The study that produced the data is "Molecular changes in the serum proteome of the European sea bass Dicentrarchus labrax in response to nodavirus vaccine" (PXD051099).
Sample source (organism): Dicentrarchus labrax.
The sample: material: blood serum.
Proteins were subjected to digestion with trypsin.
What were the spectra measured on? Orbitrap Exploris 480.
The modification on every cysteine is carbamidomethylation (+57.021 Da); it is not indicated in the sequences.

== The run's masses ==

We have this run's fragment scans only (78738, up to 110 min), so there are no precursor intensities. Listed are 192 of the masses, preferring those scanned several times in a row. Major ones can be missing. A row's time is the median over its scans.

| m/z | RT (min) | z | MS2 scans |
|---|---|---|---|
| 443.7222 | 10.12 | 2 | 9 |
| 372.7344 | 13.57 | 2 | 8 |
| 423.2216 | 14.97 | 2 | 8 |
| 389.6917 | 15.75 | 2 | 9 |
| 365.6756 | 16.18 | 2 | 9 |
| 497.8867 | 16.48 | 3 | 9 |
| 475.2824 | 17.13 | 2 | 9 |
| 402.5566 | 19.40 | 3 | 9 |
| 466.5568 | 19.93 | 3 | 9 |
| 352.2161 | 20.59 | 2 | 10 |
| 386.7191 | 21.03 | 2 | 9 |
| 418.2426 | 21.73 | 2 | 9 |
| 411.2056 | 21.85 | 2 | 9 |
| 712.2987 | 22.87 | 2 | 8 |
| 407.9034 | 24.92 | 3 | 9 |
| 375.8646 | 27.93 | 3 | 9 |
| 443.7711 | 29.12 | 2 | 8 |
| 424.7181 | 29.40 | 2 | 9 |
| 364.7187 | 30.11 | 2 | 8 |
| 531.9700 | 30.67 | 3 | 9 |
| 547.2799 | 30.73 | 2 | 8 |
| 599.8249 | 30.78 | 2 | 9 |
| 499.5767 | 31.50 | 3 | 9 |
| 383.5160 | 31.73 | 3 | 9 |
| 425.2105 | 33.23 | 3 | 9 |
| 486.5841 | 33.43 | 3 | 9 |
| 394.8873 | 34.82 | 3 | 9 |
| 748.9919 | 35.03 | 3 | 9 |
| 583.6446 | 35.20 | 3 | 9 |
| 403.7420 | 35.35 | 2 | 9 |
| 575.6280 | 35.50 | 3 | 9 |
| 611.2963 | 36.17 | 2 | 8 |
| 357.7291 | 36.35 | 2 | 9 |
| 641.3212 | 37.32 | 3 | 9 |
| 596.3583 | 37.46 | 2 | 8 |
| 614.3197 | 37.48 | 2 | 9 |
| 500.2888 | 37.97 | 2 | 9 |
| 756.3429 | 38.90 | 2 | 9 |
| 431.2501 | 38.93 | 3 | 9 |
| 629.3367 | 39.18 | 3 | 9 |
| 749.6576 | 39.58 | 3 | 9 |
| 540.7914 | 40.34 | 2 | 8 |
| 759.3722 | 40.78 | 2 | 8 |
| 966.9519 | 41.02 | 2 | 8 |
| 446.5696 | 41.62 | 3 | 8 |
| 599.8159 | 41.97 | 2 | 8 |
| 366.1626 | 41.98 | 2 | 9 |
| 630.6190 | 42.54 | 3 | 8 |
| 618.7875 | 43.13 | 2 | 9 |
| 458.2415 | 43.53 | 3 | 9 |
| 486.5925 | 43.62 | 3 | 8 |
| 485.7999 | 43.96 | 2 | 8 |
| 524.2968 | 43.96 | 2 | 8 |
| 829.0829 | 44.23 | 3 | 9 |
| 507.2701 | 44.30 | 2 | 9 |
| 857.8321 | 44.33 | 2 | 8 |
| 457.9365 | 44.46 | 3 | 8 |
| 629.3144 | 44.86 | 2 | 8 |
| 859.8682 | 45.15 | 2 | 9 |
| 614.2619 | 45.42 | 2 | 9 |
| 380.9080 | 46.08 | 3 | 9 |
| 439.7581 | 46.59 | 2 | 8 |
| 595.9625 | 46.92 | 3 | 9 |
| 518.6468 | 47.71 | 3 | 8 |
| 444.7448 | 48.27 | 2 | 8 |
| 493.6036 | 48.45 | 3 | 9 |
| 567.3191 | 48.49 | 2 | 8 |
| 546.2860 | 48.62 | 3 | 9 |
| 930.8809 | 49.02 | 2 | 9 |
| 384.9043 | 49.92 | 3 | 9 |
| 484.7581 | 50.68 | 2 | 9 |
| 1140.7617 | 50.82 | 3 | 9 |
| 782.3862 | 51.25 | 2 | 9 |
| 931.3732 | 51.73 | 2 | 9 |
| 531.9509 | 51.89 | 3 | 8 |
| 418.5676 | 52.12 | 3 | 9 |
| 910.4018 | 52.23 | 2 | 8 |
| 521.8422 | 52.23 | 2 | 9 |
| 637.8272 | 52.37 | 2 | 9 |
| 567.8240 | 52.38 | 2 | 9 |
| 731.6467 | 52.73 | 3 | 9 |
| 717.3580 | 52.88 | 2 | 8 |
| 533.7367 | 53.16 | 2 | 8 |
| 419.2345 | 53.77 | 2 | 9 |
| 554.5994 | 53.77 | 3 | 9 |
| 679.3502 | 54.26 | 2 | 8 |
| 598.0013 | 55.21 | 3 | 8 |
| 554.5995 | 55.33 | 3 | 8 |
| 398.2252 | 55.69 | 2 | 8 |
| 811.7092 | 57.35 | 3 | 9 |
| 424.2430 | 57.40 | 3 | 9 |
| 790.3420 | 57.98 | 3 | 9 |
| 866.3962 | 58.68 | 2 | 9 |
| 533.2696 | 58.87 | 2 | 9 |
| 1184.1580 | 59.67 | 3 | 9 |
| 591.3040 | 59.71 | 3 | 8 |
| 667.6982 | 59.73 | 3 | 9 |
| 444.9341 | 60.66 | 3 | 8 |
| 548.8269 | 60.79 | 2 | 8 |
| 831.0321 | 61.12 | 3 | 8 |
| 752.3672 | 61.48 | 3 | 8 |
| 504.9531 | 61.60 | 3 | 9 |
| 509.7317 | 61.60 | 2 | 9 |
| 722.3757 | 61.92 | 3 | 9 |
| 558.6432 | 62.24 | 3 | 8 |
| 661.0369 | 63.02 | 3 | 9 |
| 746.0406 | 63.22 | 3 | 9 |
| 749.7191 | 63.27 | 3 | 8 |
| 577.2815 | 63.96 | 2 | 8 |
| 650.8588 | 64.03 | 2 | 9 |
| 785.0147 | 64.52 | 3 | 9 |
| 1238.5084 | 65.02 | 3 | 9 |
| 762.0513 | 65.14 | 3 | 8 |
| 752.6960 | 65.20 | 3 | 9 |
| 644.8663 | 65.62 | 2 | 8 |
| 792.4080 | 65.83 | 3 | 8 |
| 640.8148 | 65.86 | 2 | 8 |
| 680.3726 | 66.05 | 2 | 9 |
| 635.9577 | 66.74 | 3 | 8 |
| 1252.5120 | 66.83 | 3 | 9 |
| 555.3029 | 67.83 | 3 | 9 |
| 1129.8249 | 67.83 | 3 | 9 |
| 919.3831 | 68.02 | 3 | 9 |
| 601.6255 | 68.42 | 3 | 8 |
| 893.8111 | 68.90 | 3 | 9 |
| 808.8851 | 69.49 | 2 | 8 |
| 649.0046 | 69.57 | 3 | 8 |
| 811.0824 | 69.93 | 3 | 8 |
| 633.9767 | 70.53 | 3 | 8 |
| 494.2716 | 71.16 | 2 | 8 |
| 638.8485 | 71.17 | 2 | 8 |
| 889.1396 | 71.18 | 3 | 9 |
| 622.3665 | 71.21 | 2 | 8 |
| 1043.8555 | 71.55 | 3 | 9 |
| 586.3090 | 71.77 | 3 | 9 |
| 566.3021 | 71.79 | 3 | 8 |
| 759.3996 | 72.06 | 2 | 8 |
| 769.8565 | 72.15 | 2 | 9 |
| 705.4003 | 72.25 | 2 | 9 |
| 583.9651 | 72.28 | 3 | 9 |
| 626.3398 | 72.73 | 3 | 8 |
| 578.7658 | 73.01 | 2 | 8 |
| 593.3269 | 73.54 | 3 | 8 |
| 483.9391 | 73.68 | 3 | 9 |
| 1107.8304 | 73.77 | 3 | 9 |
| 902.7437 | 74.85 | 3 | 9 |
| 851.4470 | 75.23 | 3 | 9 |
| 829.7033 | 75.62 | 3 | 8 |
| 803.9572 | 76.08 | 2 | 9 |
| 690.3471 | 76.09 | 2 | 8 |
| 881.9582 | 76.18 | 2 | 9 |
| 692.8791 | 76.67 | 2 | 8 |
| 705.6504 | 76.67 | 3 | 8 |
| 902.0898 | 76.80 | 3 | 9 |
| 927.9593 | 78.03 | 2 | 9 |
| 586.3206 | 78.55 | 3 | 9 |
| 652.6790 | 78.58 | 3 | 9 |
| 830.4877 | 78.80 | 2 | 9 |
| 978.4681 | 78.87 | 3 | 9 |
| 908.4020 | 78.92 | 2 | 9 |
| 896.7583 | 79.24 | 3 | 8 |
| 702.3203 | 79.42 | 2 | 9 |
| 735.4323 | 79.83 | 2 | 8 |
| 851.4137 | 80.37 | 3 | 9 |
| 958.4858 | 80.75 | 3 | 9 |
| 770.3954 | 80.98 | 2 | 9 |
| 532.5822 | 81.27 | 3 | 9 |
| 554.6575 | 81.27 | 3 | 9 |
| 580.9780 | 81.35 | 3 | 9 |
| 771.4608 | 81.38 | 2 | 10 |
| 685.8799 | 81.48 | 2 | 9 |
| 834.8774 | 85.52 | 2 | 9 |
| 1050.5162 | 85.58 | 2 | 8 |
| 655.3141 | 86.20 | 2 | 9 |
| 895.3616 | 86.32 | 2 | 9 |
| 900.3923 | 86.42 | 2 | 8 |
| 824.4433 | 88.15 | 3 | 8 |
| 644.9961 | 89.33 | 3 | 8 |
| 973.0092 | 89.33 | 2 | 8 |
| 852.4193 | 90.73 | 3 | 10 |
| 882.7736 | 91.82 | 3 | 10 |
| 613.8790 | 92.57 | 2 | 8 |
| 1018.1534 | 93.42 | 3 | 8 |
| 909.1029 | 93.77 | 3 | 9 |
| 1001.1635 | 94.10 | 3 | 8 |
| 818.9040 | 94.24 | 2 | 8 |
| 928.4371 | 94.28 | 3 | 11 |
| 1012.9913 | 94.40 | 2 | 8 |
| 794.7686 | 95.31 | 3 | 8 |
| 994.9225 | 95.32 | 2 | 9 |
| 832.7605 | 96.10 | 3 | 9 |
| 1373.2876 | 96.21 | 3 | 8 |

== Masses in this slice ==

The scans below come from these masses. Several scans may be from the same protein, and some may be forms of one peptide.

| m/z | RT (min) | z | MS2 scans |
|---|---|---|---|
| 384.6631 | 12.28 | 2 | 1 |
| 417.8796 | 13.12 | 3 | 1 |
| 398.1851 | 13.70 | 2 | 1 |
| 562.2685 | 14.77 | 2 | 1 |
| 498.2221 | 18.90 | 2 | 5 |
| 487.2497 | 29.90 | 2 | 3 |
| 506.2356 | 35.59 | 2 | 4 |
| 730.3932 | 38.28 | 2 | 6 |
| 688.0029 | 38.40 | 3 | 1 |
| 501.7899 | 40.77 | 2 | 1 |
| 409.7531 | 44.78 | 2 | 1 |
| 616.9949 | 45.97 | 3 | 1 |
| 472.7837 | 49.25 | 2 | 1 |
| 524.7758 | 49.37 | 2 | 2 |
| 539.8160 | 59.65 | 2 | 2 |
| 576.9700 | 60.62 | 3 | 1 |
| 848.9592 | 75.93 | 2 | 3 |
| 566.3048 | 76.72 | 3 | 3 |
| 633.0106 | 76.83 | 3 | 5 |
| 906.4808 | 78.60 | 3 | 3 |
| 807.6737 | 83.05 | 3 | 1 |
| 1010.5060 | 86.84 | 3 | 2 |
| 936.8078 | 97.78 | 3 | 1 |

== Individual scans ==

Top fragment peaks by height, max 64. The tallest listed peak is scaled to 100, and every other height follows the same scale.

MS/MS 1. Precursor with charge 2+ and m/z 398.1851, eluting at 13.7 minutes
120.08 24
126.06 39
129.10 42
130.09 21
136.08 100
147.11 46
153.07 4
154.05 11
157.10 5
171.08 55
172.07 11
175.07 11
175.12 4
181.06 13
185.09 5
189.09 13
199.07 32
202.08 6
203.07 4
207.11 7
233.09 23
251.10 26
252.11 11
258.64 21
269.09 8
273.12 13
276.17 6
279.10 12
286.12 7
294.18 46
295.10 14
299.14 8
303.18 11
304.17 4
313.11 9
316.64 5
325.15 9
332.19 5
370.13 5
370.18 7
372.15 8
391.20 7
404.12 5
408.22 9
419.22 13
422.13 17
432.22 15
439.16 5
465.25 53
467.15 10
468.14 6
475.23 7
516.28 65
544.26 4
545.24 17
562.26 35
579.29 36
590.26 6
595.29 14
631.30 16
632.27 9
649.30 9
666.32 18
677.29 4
Annotation: imm(F) (120.08); y(1)-H2O (129.10); y(1)-NH3 (130.09); y(1) (147.11); a(2) (189.09); b(2)-H2O (199.07); y(2)-H2O (276.17); internal NGN (286.12); y(2) (294.18); b(3)-H2O (313.11); y(6)-NH3++ (325.15); y(3)-NH3 (391.20); y(3) (408.22); y(4) (465.25); y(5)-NH3 (562.26); y(5) (579.29); y(6)-NH3 (649.30); y(6) (666.32)
Candidate peptides:
  ESNGNFK: 0.99

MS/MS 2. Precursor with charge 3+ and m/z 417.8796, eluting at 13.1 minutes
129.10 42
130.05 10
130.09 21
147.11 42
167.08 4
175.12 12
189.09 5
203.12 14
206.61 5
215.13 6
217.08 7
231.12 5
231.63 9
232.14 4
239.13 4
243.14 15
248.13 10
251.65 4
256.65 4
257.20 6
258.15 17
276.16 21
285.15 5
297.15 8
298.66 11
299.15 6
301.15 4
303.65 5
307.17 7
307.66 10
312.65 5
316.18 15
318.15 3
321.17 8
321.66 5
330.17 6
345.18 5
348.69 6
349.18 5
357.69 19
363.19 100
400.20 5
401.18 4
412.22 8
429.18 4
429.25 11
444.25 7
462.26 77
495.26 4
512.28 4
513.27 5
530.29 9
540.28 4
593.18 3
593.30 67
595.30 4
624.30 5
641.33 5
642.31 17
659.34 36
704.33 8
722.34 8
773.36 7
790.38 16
Annotation: b(2)++ (129.10); y(1)-NH3 (130.09); y(1) (147.11); internal DT-CO (189.09); internal MV-CO (203.12); b(4)-NH3++ (206.61); b(4)++ (215.13); internal DT (217.08); internal MV (231.12); y(4)++ (231.63); b(5)-H2O++ (256.65); b(2) (257.20); y(2)-H2O (258.15); y(2) (276.16); y(5)++ (297.15); internal KGD (301.15); b(6)-H2O++ (321.17); b(6)-NH3++ (321.66); b(6)++ (330.17); y(3)-H2O (345.18); y(3) (363.19); b(4)-NH3 (412.22); b(4) (429.25); y(4)-H2O (444.25); y(4) (462.26); b(5)-H2O (512.28); b(5) (530.29); y(5) (593.30); b(6)-H2O (641.33); b(6)-NH3 (642.31); b(6) (659.34); y(6)-H2O (704.33); y(6) (722.34); b(7)-NH3 (773.36); b(7) (790.38)
Candidate peptides:
  KKGDTEMVSEK: 0.99

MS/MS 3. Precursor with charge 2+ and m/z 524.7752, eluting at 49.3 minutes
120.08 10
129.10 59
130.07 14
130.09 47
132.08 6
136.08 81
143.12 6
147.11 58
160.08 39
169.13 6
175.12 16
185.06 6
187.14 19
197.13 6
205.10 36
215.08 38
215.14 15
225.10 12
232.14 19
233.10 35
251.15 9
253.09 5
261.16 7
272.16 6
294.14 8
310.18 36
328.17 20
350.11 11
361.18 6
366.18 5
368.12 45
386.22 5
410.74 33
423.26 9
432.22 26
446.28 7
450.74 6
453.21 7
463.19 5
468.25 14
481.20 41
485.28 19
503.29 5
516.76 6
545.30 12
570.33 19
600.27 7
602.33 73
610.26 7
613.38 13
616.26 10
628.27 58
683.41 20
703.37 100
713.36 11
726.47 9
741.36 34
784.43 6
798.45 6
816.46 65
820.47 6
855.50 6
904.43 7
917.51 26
Annotation: y(1) (175.12); a(2) (205.10); b(2)-H2O (215.08); y(2) (232.14); b(2) (233.10); internal LTG (272.16); b(3)-H2O (328.17); y(3) (361.18); y(4) (432.22); y(9)-NH3++ (450.74); y(5) (545.30); y(6) (602.33); y(7) (703.37); y(8)-H2O (798.45); y(8) (816.46); y(9) (917.51)
Candidate peptides:
  MTLTGLAEGR: 0.99
Likely also present: DDHLFLYK (2+, m/z 525.77): y(1) (147.11); y(2) (310.18); b(3) (368.12); y(3) (423.26); b(4) (481.20); y(4) (570.33); b(5) (628.27); y(5) (683.41); b(6) (741.36); y(6) (820.47)

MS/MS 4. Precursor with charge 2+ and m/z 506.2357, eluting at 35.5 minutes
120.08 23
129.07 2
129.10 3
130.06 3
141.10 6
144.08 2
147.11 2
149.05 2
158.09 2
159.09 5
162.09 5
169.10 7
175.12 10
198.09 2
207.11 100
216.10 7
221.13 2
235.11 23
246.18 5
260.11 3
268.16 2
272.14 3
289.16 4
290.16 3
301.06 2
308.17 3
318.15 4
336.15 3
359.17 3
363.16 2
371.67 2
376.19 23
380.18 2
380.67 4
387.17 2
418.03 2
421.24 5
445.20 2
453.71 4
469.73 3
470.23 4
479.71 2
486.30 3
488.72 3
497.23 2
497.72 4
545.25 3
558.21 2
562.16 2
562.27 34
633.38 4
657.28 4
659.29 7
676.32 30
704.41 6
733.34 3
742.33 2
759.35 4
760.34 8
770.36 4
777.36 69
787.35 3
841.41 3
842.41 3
Annotation: imm(F) (120.08); y(1)-NH3 (158.09); imm(W) (159.09); y(1) (175.12); internal TN-H2O (198.09); a(2) (207.11); internal TN (216.10); b(2) (235.11); y(2)-NH3 (272.14); y(2) (289.16); b(3)-H2O (318.15); b(3) (336.15); y(3)-NH3 (359.17); y(3) (376.19); y(6)-H2O++ (380.18); y(6)-NH3++ (380.67); y(7)-H2O++ (453.71); prec-H2O++ (497.23); prec-NH3++ (497.72); y(4)-NH3 (545.25); y(4) (562.27); y(5)-NH3 (659.29); y(5) (676.32); y(6)-H2O (759.35); y(6)-NH3 (760.34); y(6) (777.36)
Candidate peptides:
  SFTNWSNR: 0.99

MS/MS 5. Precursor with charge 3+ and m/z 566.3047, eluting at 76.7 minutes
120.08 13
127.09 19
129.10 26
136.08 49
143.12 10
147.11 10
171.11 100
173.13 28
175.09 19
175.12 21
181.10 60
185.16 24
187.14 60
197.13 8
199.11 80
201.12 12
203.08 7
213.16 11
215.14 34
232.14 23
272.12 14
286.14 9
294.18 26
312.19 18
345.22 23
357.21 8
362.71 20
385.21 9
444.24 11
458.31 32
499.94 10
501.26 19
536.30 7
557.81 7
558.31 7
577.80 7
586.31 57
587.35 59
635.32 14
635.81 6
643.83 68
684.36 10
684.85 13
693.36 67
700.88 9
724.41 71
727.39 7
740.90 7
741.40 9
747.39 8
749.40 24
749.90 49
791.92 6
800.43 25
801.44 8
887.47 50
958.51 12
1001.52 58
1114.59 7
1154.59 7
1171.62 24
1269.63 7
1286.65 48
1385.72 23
Annotation: imm(Y) (136.08); a(2) (171.11); y(1) (175.12); b(2)-H2O (181.10); internal IV-CO (185.16); internal TI-CO (187.14); internal TI-H2O (197.13); b(2) (199.11); internal IV (213.16); internal TI (215.14); y(2) (232.14); internal VDG (272.12); internal DGL (286.14); y(5)++ (294.18); b(3) (312.19); y(3) (345.22); y(6)++ (362.71); internal IVDG (385.21); y(7)++ (444.24); y(4) (458.31); y(8)++ (501.26); y(9)++ (557.81); y(9)++ 13C (558.31); y(10)-NH3++ (577.80); y(10)++ (586.31); y(5) (587.35); y(11)-NH3++ (635.32); y(11)++ (643.83); y(12)-H2O++ (684.36); y(12)-NH3++ (684.85); y(12)++ (693.36); y(6) (724.41); y(13)-H2O++ (740.90); y(13)-H2O++ 13C (741.40); y(13)++ (749.90); y(14)-NH3++ (791.92); y(14)++ (800.43); y(7) (887.47); y(8) (1001.52); y(9) (1114.59); y(10)-NH3 (1154.59); y(10) (1171.62); y(11)-NH3 (1269.63); y(11) (1286.65); y(12) (1385.72)
Candidate peptides:
  PTIVDGLNYHEILGR: 0.99

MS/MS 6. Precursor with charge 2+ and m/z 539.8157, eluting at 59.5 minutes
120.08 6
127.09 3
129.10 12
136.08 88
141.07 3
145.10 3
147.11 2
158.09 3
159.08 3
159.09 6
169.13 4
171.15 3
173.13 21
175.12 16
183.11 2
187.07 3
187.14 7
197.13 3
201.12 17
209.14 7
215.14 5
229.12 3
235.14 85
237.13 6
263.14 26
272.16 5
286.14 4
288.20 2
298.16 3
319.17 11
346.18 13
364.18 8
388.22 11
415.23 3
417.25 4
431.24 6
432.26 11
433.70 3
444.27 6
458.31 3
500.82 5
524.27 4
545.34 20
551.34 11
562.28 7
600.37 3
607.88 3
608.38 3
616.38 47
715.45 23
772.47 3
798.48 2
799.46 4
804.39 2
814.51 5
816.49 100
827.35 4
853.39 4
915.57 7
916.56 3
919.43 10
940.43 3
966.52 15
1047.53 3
Annotation: imm(Y) (136.08); y(1)-NH3 (158.09); internal VT-CO (173.13); y(1) (175.12); internal VT-H2O (183.11); internal VT (201.12); a(2) (235.14); b(2) (263.14); internal TVA (272.16); y(3) (319.17); b(3)-H2O (346.18); b(3) (364.18); y(4)-NH3 (415.23); y(4) (432.26); y(5) (545.34); y(6) (616.38); y(7) (715.45); y(8)-H2O (798.48); y(8) (816.49); y(9) (915.57)
Candidate peptides:
  YVTVALLGSR: 0.99
Likely also present: ADVVWKDEIMNAAR (3+, m/z 539.94): b(2) (187.07); b(3) (286.14); y(4) (431.24); y(5) (562.28); y(8) (919.43); y(9) (1047.53)

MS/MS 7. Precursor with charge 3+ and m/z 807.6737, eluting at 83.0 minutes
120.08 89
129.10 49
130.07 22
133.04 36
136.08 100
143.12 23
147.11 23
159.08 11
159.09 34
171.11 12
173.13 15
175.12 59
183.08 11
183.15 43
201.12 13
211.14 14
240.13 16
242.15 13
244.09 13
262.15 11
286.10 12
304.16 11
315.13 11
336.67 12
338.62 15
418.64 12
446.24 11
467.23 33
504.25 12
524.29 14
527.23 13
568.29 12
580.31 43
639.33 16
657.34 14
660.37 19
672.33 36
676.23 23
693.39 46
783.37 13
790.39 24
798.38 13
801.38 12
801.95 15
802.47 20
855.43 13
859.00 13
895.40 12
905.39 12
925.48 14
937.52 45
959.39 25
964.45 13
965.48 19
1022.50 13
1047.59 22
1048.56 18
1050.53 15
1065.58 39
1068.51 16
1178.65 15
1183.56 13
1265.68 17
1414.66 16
Annotation: imm(C(cam)) (133.04); imm(Y) (136.08); y(1) (175.12); y(2) (304.16); y(3) (467.23); y(8)-H2O++ (524.29); y(4) (580.31); b(6) (676.23); y(5) (693.39); y(7) (937.52); y(8)-NH3 (1048.56); y(8) (1065.58); y(9) (1178.65); y(10) (1265.68)
Candidate peptides:
  QCDSGQCCCSLQMLIIYER: 0.99

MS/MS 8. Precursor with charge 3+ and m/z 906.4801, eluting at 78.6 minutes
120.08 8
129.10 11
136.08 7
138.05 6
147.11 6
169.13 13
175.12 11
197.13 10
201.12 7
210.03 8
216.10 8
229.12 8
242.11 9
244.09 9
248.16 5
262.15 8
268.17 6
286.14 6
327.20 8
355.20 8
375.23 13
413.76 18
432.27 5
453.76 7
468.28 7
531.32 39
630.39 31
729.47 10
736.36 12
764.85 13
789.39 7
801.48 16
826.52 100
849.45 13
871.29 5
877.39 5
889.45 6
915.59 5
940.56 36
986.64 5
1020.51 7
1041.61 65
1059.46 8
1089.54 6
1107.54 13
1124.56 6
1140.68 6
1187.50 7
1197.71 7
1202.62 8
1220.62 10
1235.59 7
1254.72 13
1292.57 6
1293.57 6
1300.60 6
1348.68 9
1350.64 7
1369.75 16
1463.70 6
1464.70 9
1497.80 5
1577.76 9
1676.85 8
Annotation: internal PV-CO (169.13); y(1) (175.12); internal PV (197.13); a(2) (201.12); internal TN (216.10); b(2) (229.12); internal QD (244.09); y(2) (262.15); b(3) (286.14); y(3) (375.23); y(8)++ (413.76); y(5) (531.32); y(6) (630.39); y(7) (729.47); b(7) (736.36); b(16)++ (789.39); y(8) (826.52); b(8) (849.45); b(18)++ (889.45); y(9) (940.56); b(10) (1020.51); y(10) (1041.61); b(11)-H2O (1089.54); b(11) (1107.54); y(11) (1140.68); y(12) (1197.71); b(12)-H2O (1202.62); b(12) (1220.62); y(13) (1254.72); b(13) (1348.68); y(14) (1369.75); b(14) (1463.70); b(14) 13C (1464.70); y(15) (1497.80); b(16) (1577.76)
Candidate peptides:
  IDGAEIHIGNSLQDGGVTNPVVGVISR: 0.99

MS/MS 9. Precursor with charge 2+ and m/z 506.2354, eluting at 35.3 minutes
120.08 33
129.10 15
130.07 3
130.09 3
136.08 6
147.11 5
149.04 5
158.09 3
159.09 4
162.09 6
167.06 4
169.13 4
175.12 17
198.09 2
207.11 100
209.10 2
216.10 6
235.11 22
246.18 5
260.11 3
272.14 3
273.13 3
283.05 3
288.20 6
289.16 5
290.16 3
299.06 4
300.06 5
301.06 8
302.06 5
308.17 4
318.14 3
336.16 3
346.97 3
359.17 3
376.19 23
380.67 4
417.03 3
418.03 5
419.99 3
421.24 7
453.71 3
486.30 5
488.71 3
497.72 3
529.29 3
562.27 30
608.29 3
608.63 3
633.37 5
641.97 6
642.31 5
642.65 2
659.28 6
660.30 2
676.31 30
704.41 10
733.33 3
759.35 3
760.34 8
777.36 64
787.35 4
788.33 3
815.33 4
Same precursor as scan 4 and at about the same time. Shared peaks include scan 4's b(2), b(3), y(1), y(2), y(3), y(4), y(5) and y(6).
Annotation: imm(F) (120.08); y(1)-NH3 (158.09); imm(W) (159.09); y(1) (175.12); internal TN-H2O (198.09); a(2) (207.11); internal TN (216.10); b(2) (235.11); y(2)-NH3 (272.14); y(2) (289.16); b(3)-H2O (318.14); b(3) (336.16); y(3)-NH3 (359.17); y(3) (376.19); y(6)-NH3++ (380.67); y(7)-H2O++ (453.71); prec-NH3++ (497.72); y(4) (562.27); y(5)-NH3 (659.28); y(5) (676.31); y(6)-H2O (759.35); y(6)-NH3 (760.34); y(6) (777.36)
Candidate peptides:
  SFTNWSNR: 0.99

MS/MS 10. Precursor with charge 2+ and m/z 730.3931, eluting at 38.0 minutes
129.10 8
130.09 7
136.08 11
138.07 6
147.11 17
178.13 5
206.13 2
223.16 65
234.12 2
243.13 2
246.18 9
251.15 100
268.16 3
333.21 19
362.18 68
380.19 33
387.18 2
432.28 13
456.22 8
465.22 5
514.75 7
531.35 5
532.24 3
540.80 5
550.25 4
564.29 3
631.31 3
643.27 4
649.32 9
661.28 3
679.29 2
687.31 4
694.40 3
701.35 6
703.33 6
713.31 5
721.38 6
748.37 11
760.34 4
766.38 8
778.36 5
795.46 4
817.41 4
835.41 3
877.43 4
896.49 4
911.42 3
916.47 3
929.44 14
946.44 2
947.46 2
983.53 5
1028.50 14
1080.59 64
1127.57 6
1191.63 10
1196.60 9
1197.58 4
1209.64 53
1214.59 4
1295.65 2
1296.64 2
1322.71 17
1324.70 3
Annotation: y(1)-H2O (129.10); y(1)-NH3 (130.09); imm(Y) (136.08); y(1) (147.11); a(2) (223.16); internal LE (243.13); y(2) (246.18); b(2) (251.15); y(3) (333.21); b(3)-H2O (362.18); b(3) (380.19); y(4) (432.28); b(8)-H2O++ (456.22); b(8)++ (465.22); b(9)++ (514.75); y(5) (531.35); y(10)++ (540.80); internal PSTTY (550.25); internal PSTTYV (649.32); prec-H2O++ (721.38); b(7) (766.38); y(7) (795.46); b(8)-H2O (911.42); b(8) (929.44); y(9) (983.53); b(9) (1028.50); y(10) (1080.59); b(10) (1127.57); y(11)-H2O (1191.63); b(11)-H2O (1196.60); y(11) (1209.64); b(12)-H2O (1295.65); y(12) (1322.71)
Candidate peptides:
  HLEPSTTYVVSVK: 0.99

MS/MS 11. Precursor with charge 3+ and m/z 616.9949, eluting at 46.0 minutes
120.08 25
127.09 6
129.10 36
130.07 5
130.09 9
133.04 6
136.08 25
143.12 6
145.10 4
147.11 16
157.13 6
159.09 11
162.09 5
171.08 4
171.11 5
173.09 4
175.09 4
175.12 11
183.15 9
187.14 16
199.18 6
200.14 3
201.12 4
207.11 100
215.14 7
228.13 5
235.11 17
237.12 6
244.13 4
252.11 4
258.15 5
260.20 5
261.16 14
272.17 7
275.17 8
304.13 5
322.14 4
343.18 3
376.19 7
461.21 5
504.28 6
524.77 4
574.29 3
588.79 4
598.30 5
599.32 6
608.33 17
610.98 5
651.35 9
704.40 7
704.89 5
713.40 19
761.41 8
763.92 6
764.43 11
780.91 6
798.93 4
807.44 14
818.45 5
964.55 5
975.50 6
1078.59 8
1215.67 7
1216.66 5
Annotation: imm(F) (120.08); y(1)-H2O (129.10); y(1)-NH3 (130.09); y(1) (147.11); internal SL (201.12); a(2) (207.11); b(2) (235.11); y(2)-NH3 (244.13); internal HN (252.11); y(2) (261.16); b(3)-H2O (304.13); b(3) (322.14); y(3) (376.19); y(4) (504.28); b(11)++ (599.32); y(10)++ (608.33); prec-NH3+++ (610.98); y(5) (651.35); y(12)-H2O++ (704.40); y(12)-NH3++ (704.89); y(12)++ (713.40); y(13)++ (763.92); y(6) (764.43); y(14)-NH3++ (798.93); y(14)++ (807.44); y(8) (964.55); y(9) (1078.59); y(10) (1215.67)
Candidate peptides:
  SFSTPIHNSLIFKDNK via the M+1 peak: 0.99

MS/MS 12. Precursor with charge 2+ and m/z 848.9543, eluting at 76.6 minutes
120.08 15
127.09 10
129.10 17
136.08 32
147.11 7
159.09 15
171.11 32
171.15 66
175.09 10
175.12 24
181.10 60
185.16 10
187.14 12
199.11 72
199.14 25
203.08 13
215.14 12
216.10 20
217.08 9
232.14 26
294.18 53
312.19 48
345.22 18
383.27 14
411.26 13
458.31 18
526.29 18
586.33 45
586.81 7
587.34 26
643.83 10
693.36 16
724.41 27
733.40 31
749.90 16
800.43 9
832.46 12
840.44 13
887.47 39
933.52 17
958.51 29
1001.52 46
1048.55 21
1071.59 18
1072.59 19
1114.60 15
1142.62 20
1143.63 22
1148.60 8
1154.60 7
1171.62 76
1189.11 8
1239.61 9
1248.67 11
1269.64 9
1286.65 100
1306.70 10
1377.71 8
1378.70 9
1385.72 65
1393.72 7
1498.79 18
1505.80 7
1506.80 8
The same neutral mass as scan 5, in a different charge state and at about the same time. Shared peaks include scan 5's y(9), y(10), y(11), y(11)++, y(12), y(12)++, y(13)++ and y(14)++.
Annotation: imm(Y) (136.08); a(2) (171.11); y(1) (175.12); b(2)-H2O (181.10); internal TI-CO (187.14); b(2) (199.11); internal TI (215.14); y(2) (232.14); b(3)-H2O (294.18); b(3) (312.19); y(3) (345.22); a(4) (383.27); b(4) (411.26); y(4) (458.31); b(5) (526.29); y(5) (587.34); y(11)++ (643.83); y(12)++ (693.36); y(6) (724.41); y(13)++ (749.90); y(14)++ (800.43); prec-NH3++ (840.44); y(7) (887.47); y(8) (1001.52); y(9) (1114.60); y(10)-NH3 (1154.60); y(10) (1171.62); b(11) (1239.61); y(11)-NH3 (1269.64); y(11) (1286.65); y(12) (1385.72); y(13) (1498.79)
Candidate peptides:
  PTIVDGLNYHEILGR: 0.99

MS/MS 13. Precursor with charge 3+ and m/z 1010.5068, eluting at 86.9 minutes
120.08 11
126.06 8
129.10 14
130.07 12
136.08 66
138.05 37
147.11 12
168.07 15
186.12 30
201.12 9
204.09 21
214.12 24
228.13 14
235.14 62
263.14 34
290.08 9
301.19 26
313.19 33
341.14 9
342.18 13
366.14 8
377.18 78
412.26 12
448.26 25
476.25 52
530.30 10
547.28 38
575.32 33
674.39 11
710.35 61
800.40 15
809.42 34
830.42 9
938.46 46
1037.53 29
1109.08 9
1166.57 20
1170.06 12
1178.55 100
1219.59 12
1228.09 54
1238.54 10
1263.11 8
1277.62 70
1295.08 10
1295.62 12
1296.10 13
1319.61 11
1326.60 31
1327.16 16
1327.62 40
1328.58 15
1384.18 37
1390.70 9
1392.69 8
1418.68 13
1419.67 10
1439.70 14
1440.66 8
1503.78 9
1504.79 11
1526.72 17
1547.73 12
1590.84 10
Annotation: imm(Y) (136.08); internal VN-CO (186.12); internal LS (201.12); internal VN (214.12); a(2) (235.14); b(2) (263.14); internal CE (290.08); internal VNV (313.19); b(3) (377.18); a(4) (448.26); b(4) (476.25); y(5) (547.28); b(5) (575.32); b(6) (674.39); y(6) (710.35); y(7) (809.42); y(8) (938.46); y(9) (1037.53); y(10) (1166.57); y(20)-NH3++ (1170.06); y(20)++ (1178.55); y(21)-NH3++ (1219.59); y(21)++ (1228.09); y(22)++ (1277.62); y(11) (1326.60); y(23)++ (1327.16); y(24)++ (1384.18); b(12) (1390.70); y(12) (1439.70); b(13) (1503.78); b(13) 13C (1504.79); y(13) (1526.72); b(14) (1590.84)
Candidate peptides:
  YVNVVVPGRNEYLSLCEVEVYGSRLD: 0.99

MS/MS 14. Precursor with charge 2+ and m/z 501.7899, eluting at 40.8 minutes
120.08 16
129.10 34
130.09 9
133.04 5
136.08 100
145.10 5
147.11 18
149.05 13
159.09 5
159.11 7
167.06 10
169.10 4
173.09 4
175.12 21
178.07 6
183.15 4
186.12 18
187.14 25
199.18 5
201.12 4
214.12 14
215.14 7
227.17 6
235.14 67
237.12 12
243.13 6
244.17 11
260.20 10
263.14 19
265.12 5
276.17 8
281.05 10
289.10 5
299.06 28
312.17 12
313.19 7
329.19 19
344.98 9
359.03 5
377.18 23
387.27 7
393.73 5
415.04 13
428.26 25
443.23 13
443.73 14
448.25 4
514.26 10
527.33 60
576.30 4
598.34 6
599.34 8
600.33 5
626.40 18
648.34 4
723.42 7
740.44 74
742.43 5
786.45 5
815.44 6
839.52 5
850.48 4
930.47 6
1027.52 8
Annotation: imm(Y) (136.08); y(1) (175.12); internal VN-CO (186.12); internal VN (214.12); a(2) (235.14); b(2) (263.14); y(3)-NH3 (312.17); internal VNV (313.19); y(3) (329.19); b(3) (377.18); y(4) (428.26); y(5) (527.33); y(6) (626.40); y(7)-NH3 (723.42); y(7) (740.44); y(8) (839.52)
Candidate peptides:
  YVNVVVPGR: 0.99

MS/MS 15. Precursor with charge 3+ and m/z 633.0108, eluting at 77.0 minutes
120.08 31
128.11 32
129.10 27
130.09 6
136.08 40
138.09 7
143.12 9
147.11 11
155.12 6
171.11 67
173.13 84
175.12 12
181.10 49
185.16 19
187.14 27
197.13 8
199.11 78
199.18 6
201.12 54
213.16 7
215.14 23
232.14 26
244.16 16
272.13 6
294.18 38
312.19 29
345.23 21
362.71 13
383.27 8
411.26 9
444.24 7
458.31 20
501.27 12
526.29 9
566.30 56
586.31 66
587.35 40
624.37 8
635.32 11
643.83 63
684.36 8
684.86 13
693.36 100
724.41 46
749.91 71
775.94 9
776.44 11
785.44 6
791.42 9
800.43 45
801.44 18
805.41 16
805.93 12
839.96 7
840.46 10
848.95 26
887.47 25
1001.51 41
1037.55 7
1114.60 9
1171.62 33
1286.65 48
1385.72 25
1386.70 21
Relative to scan 12, the neutral mass is about 200.12 Da heavier. The peaks in common include scan 12's y(9), y(10), y(11), y(11)++, y(12), y(12)++, y(13)++ and y(14)++.
Annotation: imm(Y) (136.08); internal GL-CO (143.12); internal GL (171.11); a(2) (173.13); y(1) (175.12); internal TP-H2O (181.10); internal IV-CO (185.16); internal TI-CO (187.14); internal TI-H2O (197.13); internal TP (199.11); b(2) (201.12); internal IV (213.16); internal TI (215.14); y(2) (232.14); internal VDG (272.13); y(5)++ (294.18); internal PTI (312.19); y(3) (345.23); y(6)++ (362.71); internal PTIV (411.26); y(7)++ (444.24); y(4) (458.31); y(8)++ (501.27); internal PTIVD (526.29); y(15)+++ (566.30); y(10)++ (586.31); y(5) (587.35); y(11)-NH3++ (635.32); y(11)++ (643.83); y(12)-H2O++ (684.36); y(12)-H2O++ 13C (684.86); y(12)++ (693.36); y(6) (724.41); y(13)++ (749.91); y(14)-H2O++ (791.42); y(14)++ (800.43); y(15)++ (848.95); y(7) (887.47); y(8) (1001.51); y(9) (1114.60); y(10) (1171.62); y(11) (1286.65); y(12) (1385.72)
Candidate peptides:
  VTPTIVDGLNYHEILGR: 0.99

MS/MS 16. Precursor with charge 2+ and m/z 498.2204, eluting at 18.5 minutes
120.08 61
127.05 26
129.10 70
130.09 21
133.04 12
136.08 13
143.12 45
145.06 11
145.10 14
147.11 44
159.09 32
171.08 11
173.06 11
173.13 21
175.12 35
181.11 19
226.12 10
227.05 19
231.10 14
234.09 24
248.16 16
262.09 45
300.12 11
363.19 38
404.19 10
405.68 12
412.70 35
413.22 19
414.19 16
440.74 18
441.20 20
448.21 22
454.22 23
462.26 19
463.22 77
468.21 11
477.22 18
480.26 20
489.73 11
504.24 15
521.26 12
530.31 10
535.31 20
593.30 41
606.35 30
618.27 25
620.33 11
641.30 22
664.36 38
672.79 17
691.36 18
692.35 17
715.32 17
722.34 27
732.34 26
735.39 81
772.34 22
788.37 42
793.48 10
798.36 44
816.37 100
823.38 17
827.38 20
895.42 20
Compared with scan 2, the neutral mass is about 256.19 Da lighter. Shared peaks include that scan's y(1), y(3), y(4), y(5) and y(6). Shifted by that mass: scan 2's b(4) to 173.06 (b(2) here).
Annotation: y(1)-H2O (129.10); y(1)-NH3 (130.09); a(2) (145.06); y(1) (147.11); b(2) (173.06); y(3) (363.19); y(4) (462.26); y(5) (593.30); y(6) (722.34); y(7) (823.38)
Candidate peptides:
  GDTEMVSEK: 0.90

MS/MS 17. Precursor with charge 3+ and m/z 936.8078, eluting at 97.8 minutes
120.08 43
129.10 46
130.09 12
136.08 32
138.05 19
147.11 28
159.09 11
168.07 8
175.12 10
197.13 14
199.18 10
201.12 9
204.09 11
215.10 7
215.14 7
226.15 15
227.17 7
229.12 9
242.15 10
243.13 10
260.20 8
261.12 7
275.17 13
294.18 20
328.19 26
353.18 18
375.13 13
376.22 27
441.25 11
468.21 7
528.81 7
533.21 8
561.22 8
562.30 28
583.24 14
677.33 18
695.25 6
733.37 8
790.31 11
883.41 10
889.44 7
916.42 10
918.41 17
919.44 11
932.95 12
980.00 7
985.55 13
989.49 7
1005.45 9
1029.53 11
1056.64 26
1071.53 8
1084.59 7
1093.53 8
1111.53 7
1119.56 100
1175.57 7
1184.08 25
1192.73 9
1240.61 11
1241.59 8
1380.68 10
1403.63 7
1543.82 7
Annotation: imm(Y) (136.08); y(1) (175.12); b(2) (215.10); b(3) (328.19); internal YIV (376.22); y(5) (695.25); y(15)++ (883.41); y(16)++ (932.95); y(17)++ (989.49); y(19)++ (1119.56); y(20)-NH3++ (1175.57); y(20)++ (1184.08); y(21)++ (1240.61)
Candidate peptides:
  VDLLEPYIVTSIIITNRGDCCAER via the M+1 peak: 0.90

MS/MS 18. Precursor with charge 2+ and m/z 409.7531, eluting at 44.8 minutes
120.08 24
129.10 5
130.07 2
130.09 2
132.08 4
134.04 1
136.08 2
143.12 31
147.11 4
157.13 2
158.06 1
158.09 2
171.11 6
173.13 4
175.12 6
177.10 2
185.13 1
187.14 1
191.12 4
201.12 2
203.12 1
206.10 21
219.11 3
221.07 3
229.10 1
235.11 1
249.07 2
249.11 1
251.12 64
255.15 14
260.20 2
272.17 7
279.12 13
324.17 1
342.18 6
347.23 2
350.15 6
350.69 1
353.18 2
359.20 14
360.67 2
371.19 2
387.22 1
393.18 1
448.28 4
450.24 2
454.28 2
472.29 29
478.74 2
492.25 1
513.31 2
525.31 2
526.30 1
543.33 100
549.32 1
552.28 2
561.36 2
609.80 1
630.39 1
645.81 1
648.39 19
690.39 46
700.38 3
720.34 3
Annotation: y(1)-H2O (129.10); y(1)-NH3 (130.09); a(2) (143.12); y(1) (147.11); b(2) (171.11); y(2) (260.20); y(3) (347.23); y(4) (448.28); y(5) (561.36); y(6)-H2O (630.39); y(6) (648.39)
Candidate peptides:
  GISLTSLK: 0.90

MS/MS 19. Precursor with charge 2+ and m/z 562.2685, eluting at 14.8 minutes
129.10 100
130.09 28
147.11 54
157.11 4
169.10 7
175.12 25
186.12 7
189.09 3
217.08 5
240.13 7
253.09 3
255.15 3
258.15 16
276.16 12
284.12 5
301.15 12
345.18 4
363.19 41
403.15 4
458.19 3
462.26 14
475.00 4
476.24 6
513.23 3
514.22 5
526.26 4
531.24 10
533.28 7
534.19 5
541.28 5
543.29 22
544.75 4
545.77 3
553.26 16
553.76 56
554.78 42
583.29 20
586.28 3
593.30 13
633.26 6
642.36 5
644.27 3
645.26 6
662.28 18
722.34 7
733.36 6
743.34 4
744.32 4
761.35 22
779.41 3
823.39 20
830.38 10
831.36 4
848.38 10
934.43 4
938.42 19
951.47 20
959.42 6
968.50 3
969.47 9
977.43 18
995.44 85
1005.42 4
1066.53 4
Against scan 2, the neutral mass is about 128.09 Da lighter. Recurring here: that scan's y(1), y(2), y(3), y(4), y(5) and y(6). Shifted by that mass: that scan's b(4) to 301.15 (b(3) here), b(6) to 531.24 (b(5) here), b(7) to 662.28 (b(6) here).
Annotation: y(1)-H2O (129.10); y(1)-NH3 (130.09); y(1) (147.11); b(2)-NH3 (169.10); b(2) (186.12); internal DT-CO (189.09); internal DT (217.08); y(2)-H2O (258.15); y(2) (276.16); b(3)-NH3 (284.12); b(3) (301.15); y(3)-H2O (345.18); y(3) (363.19); internal GDTE (403.15); y(4) (462.26); b(5) (531.24); prec-H2O++ (553.26); prec-NH3++ (553.76); y(5) (593.30); b(6)-H2O (644.27); b(6)-NH3 (645.26); b(6) (662.28); y(6) (722.34); a(7) (733.36); b(7)-H2O (743.34); b(7)-NH3 (744.32); b(7) (761.35); y(7) (823.39); b(8)-H2O (830.38); b(8)-NH3 (831.36); b(8) (848.38); y(8) (938.42); b(9)-H2O (959.42); b(9) (977.43); y(9) (995.44)
Candidate peptides:
  KGDTEMVSEK: 0.99

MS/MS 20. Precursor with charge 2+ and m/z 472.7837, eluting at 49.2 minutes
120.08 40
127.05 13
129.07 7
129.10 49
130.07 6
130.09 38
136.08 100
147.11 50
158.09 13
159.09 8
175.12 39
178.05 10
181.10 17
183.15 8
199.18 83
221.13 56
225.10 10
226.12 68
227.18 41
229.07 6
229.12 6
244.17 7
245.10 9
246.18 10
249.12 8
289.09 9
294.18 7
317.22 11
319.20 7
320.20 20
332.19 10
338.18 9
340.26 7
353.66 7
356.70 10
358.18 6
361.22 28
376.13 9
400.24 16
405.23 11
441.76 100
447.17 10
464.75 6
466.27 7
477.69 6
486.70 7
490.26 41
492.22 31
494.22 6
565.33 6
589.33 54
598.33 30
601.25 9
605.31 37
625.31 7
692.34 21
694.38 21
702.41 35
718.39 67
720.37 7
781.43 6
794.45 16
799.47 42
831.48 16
Annotation: y(1)-H2O (129.10); y(1)-NH3 (130.09); y(1) (147.11); a(2) (199.18); b(2) (227.18); y(3) (332.19); b(3) (340.26); y(4) (492.22); y(5) (605.31); y(6) (718.39); b(7)-NH3 (781.43); y(7) (831.48)
Candidate peptides:
  LLLLCQGK: 0.99

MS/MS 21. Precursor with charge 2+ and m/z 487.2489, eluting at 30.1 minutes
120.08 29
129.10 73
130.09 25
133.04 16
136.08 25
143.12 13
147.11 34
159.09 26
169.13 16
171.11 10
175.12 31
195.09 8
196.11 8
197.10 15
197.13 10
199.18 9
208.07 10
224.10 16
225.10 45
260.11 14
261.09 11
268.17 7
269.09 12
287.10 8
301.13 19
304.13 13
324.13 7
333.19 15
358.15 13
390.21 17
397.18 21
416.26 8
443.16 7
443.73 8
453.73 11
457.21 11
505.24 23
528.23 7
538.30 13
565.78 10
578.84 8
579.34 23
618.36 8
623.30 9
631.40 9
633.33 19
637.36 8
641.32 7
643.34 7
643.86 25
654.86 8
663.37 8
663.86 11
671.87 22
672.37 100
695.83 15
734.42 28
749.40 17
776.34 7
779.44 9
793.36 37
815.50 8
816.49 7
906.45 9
Annotation: y(1)-H2O (129.10); y(1)-NH3 (130.09); y(1) (147.11); imm(W) (159.09); a(2) (197.10); b(2) (225.10); internal MAT (304.13); y(2) (333.19); y(7)++ (443.73); b(5) (528.23); y(5) (618.36); b(6)-H2O (623.30); y(6) (749.40)
Candidate peptides:
  SHMATLWK: 0.99

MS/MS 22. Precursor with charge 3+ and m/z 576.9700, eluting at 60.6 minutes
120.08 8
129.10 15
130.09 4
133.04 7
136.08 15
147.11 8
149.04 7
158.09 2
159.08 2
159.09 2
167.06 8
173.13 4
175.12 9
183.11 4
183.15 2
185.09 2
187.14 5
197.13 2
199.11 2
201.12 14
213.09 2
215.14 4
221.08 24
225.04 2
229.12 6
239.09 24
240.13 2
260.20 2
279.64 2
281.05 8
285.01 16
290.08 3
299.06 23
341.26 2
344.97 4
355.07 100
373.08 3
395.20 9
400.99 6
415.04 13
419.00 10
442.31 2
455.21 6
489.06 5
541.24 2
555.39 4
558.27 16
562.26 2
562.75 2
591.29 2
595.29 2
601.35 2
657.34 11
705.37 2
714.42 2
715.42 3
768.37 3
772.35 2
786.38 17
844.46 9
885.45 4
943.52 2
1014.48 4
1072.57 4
Annotation: imm(C(cam)) (133.04); imm(Y) (136.08); y(1)-NH3 (158.09); y(1) (175.12); y(4)++ (279.64); b(3) (341.26); y(3) (395.20); b(4) (442.31); y(4)-NH3 (541.24); b(5) (555.39); y(4) (558.27); y(5) (657.34); b(6) (715.42); y(6)-H2O (768.37); y(6) (786.38); b(7) (844.46); y(7) (885.45); b(8) (943.52); y(8) (1014.48); b(9) (1072.57)
Candidate peptides:
  KVLTLCEVEVYGYR: 0.99

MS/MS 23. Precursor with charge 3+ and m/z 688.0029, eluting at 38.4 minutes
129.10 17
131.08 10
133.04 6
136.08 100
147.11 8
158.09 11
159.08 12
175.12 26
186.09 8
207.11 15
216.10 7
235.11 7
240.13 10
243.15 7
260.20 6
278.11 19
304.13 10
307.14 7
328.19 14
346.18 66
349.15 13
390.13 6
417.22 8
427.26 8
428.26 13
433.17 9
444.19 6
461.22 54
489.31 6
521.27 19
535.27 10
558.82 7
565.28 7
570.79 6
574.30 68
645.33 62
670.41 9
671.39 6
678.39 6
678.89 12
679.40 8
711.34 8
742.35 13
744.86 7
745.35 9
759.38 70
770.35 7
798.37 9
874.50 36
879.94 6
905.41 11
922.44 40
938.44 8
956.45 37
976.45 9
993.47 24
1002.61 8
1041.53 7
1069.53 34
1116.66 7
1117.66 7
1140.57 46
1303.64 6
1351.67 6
Annotation: a(2) (131.08); imm(Y) (136.08); y(1)-NH3 (158.09); b(2) (159.08); y(1) (175.12); internal NA (186.09); internal AY-CO (207.11); internal SQ (216.10); internal AY (235.11); internal YN (278.11); y(3) (346.18); internal AYN (349.15); b(11)++ (535.27); b(12)++ (570.79); y(5) (574.30); y(6) (645.33); b(7) (711.34); y(7)-NH3 (742.35); b(15)++ (744.86); y(7) (759.38); b(8) (798.37); y(8)-NH3 (905.41); y(8) (922.44); b(10)-H2O (938.44); b(10) (956.45); y(9)-NH3 (976.45); y(9) (993.47); a(11) (1041.53); b(11) (1069.53); b(12) (1140.57); y(13) (1351.67)
Candidate peptides:
  ASQSSLHSTGIAYNAIDGNR: 0.99

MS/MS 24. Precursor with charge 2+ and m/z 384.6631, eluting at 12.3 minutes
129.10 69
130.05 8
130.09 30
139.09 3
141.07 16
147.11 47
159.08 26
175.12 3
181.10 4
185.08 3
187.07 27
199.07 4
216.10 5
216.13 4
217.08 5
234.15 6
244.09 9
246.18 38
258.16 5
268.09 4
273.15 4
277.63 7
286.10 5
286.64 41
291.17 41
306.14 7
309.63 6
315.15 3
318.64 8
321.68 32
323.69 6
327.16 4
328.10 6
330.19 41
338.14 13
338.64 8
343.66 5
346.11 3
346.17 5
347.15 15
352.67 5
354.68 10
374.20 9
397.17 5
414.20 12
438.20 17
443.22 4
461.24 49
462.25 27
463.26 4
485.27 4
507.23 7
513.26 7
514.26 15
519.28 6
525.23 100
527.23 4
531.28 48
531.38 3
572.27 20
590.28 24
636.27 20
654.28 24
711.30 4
Annotation: y(1)-H2O (129.10); y(1)-NH3 (130.09); y(1) (147.11); a(3) (216.10); y(2)-H2O (216.13); y(2) (234.15); b(3) (244.09); y(3)-H2O (273.15); y(3) (291.17); y(6)-H2O++ (318.64); y(7)-H2O++ (347.15); prec-CH4SO++ (352.67); y(4)-CH4SO (374.20); y(4) (438.20); y(5)-CH4SO (461.24); y(5)-H2O (507.23); y(5) (525.23); y(6)-CH4SO (590.28); y(6)-H2O (636.27); y(6) (654.28); y(7) (711.30)
Candidate peptides:
  GGESM(ox)GSK: 0.99

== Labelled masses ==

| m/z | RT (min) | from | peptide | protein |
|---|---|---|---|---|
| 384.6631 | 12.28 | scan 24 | GGESM(ox)GSK | Fibronectin type-III domain-containing protein (A0A8C4IPK1) |
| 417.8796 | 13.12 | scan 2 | KKGDTEMVSEK | Fibronectin type-III domain-containing protein (A0A8C4IPK1) |
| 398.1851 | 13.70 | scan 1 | ESNGNFK | Fibronectin type-III domain-containing protein (A0A8C4IPK1) |
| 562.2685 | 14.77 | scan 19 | KGDTEMVSEK | Fibronectin type-III domain-containing protein (A0A8C4IPK1) |
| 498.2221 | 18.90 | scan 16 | GDTEMVSEK | Fibronectin type-III domain-containing protein (A0A8C4IPK1) |
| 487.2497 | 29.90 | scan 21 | SHMATLWK | Fibronectin type-III domain-containing protein (A0A8C4IPK1) |
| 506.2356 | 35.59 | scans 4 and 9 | SFTNWSNR | Fibronectin type-III domain-containing protein (A0A8C4IPK1) |
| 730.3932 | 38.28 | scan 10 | HLEPSTTYVVSVK | Fibronectin type-III domain-containing protein (A0A8C4IPK1) |
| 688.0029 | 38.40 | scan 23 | ASQSSLHSTGIAYNAIDGNR | F5/8 type C domain-containing protein (A0A8C4DJV4) |
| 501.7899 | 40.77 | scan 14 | YVNVVVPGR | F5/8 type C domain-containing protein (A0A8C4DJV4) |
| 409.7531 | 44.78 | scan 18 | GISLTSLK | Galectin 3 binding protein, tandem duplicate 1 (A0A8C4HDR8) |
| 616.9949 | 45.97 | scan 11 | SFSTPIHNSLIFKDNK via the M+1 peak | Galectin 3 binding protein, tandem duplicate 1 (A0A8C4HDR8) |
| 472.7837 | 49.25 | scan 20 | LLLLCQGK | Galectin 3 binding protein, tandem duplicate 1 (A0A8C4HDR8) |
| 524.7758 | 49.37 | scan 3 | MTLTGLAEGR | F5/8 type C domain-containing protein (A0A8C4DJV4) |
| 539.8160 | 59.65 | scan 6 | YVTVALLGSR | F5/8 type C domain-containing protein (A0A8C4DJV4) |
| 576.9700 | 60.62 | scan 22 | KVLTLCEVEVYGYR | F5/8 type C domain-containing protein (A0A8C4DJV4) |
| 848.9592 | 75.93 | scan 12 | PTIVDGLNYHEILGR | Fibronectin type-III domain-containing protein (A0A8C4IPK1) |
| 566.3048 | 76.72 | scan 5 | PTIVDGLNYHEILGR | Fibronectin type-III domain-containing protein (A0A8C4IPK1) |
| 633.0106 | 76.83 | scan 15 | VTPTIVDGLNYHEILGR | Fibronectin type-III domain-containing protein (A0A8C4IPK1) |
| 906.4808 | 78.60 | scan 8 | IDGAEIHIGNSLQDGGVTNPVVGVISR | F5/8 type C domain-containing protein (A0A8C4DJV4) |
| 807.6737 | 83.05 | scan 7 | QCDSGQCCCSLQMLIIYER | Fibronectin type-III domain-containing protein (A0A8C4IPK1) |
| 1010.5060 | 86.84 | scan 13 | YVNVVVPGRNEYLSLCEVEVYGSRLD | F5/8 type C domain-containing protein (A0A8C4DJV4) |
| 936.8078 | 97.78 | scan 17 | VDLLEPYIVTSIIITNRGDCCAER via the M+1 peak | F5/8 type C domain-containing protein (A0A8C4DJV4) |

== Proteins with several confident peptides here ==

- Scans 1, 2, 4, 5, 7, 9, 10, 12, 15, 16, 19, 21 and 24: 11 peptides of Fibronectin type-III domain-containing protein (LOC127352297, A0A8C4IPK1). These scans cover residues 77-111, 131-137 and 160-208 of its 633 residues.
- Scans 3, 6, 8, 13, 14, 17, 22 and 23: 8 peptides of F5/8 type C domain-containing protein (LOC127367577, A0A8C4DJV4). These scans cover residues 71-121, 130-163, 176-195 and 284-309 of its 309 residues.
- Scans 11, 18 and 20: 3 peptides of Galectin 3 binding protein, tandem duplicate 1 (LOC127356316, A0A8C4HDR8). These scans cover residues 372-379, 488-503 and 550-557 of its 600 residues.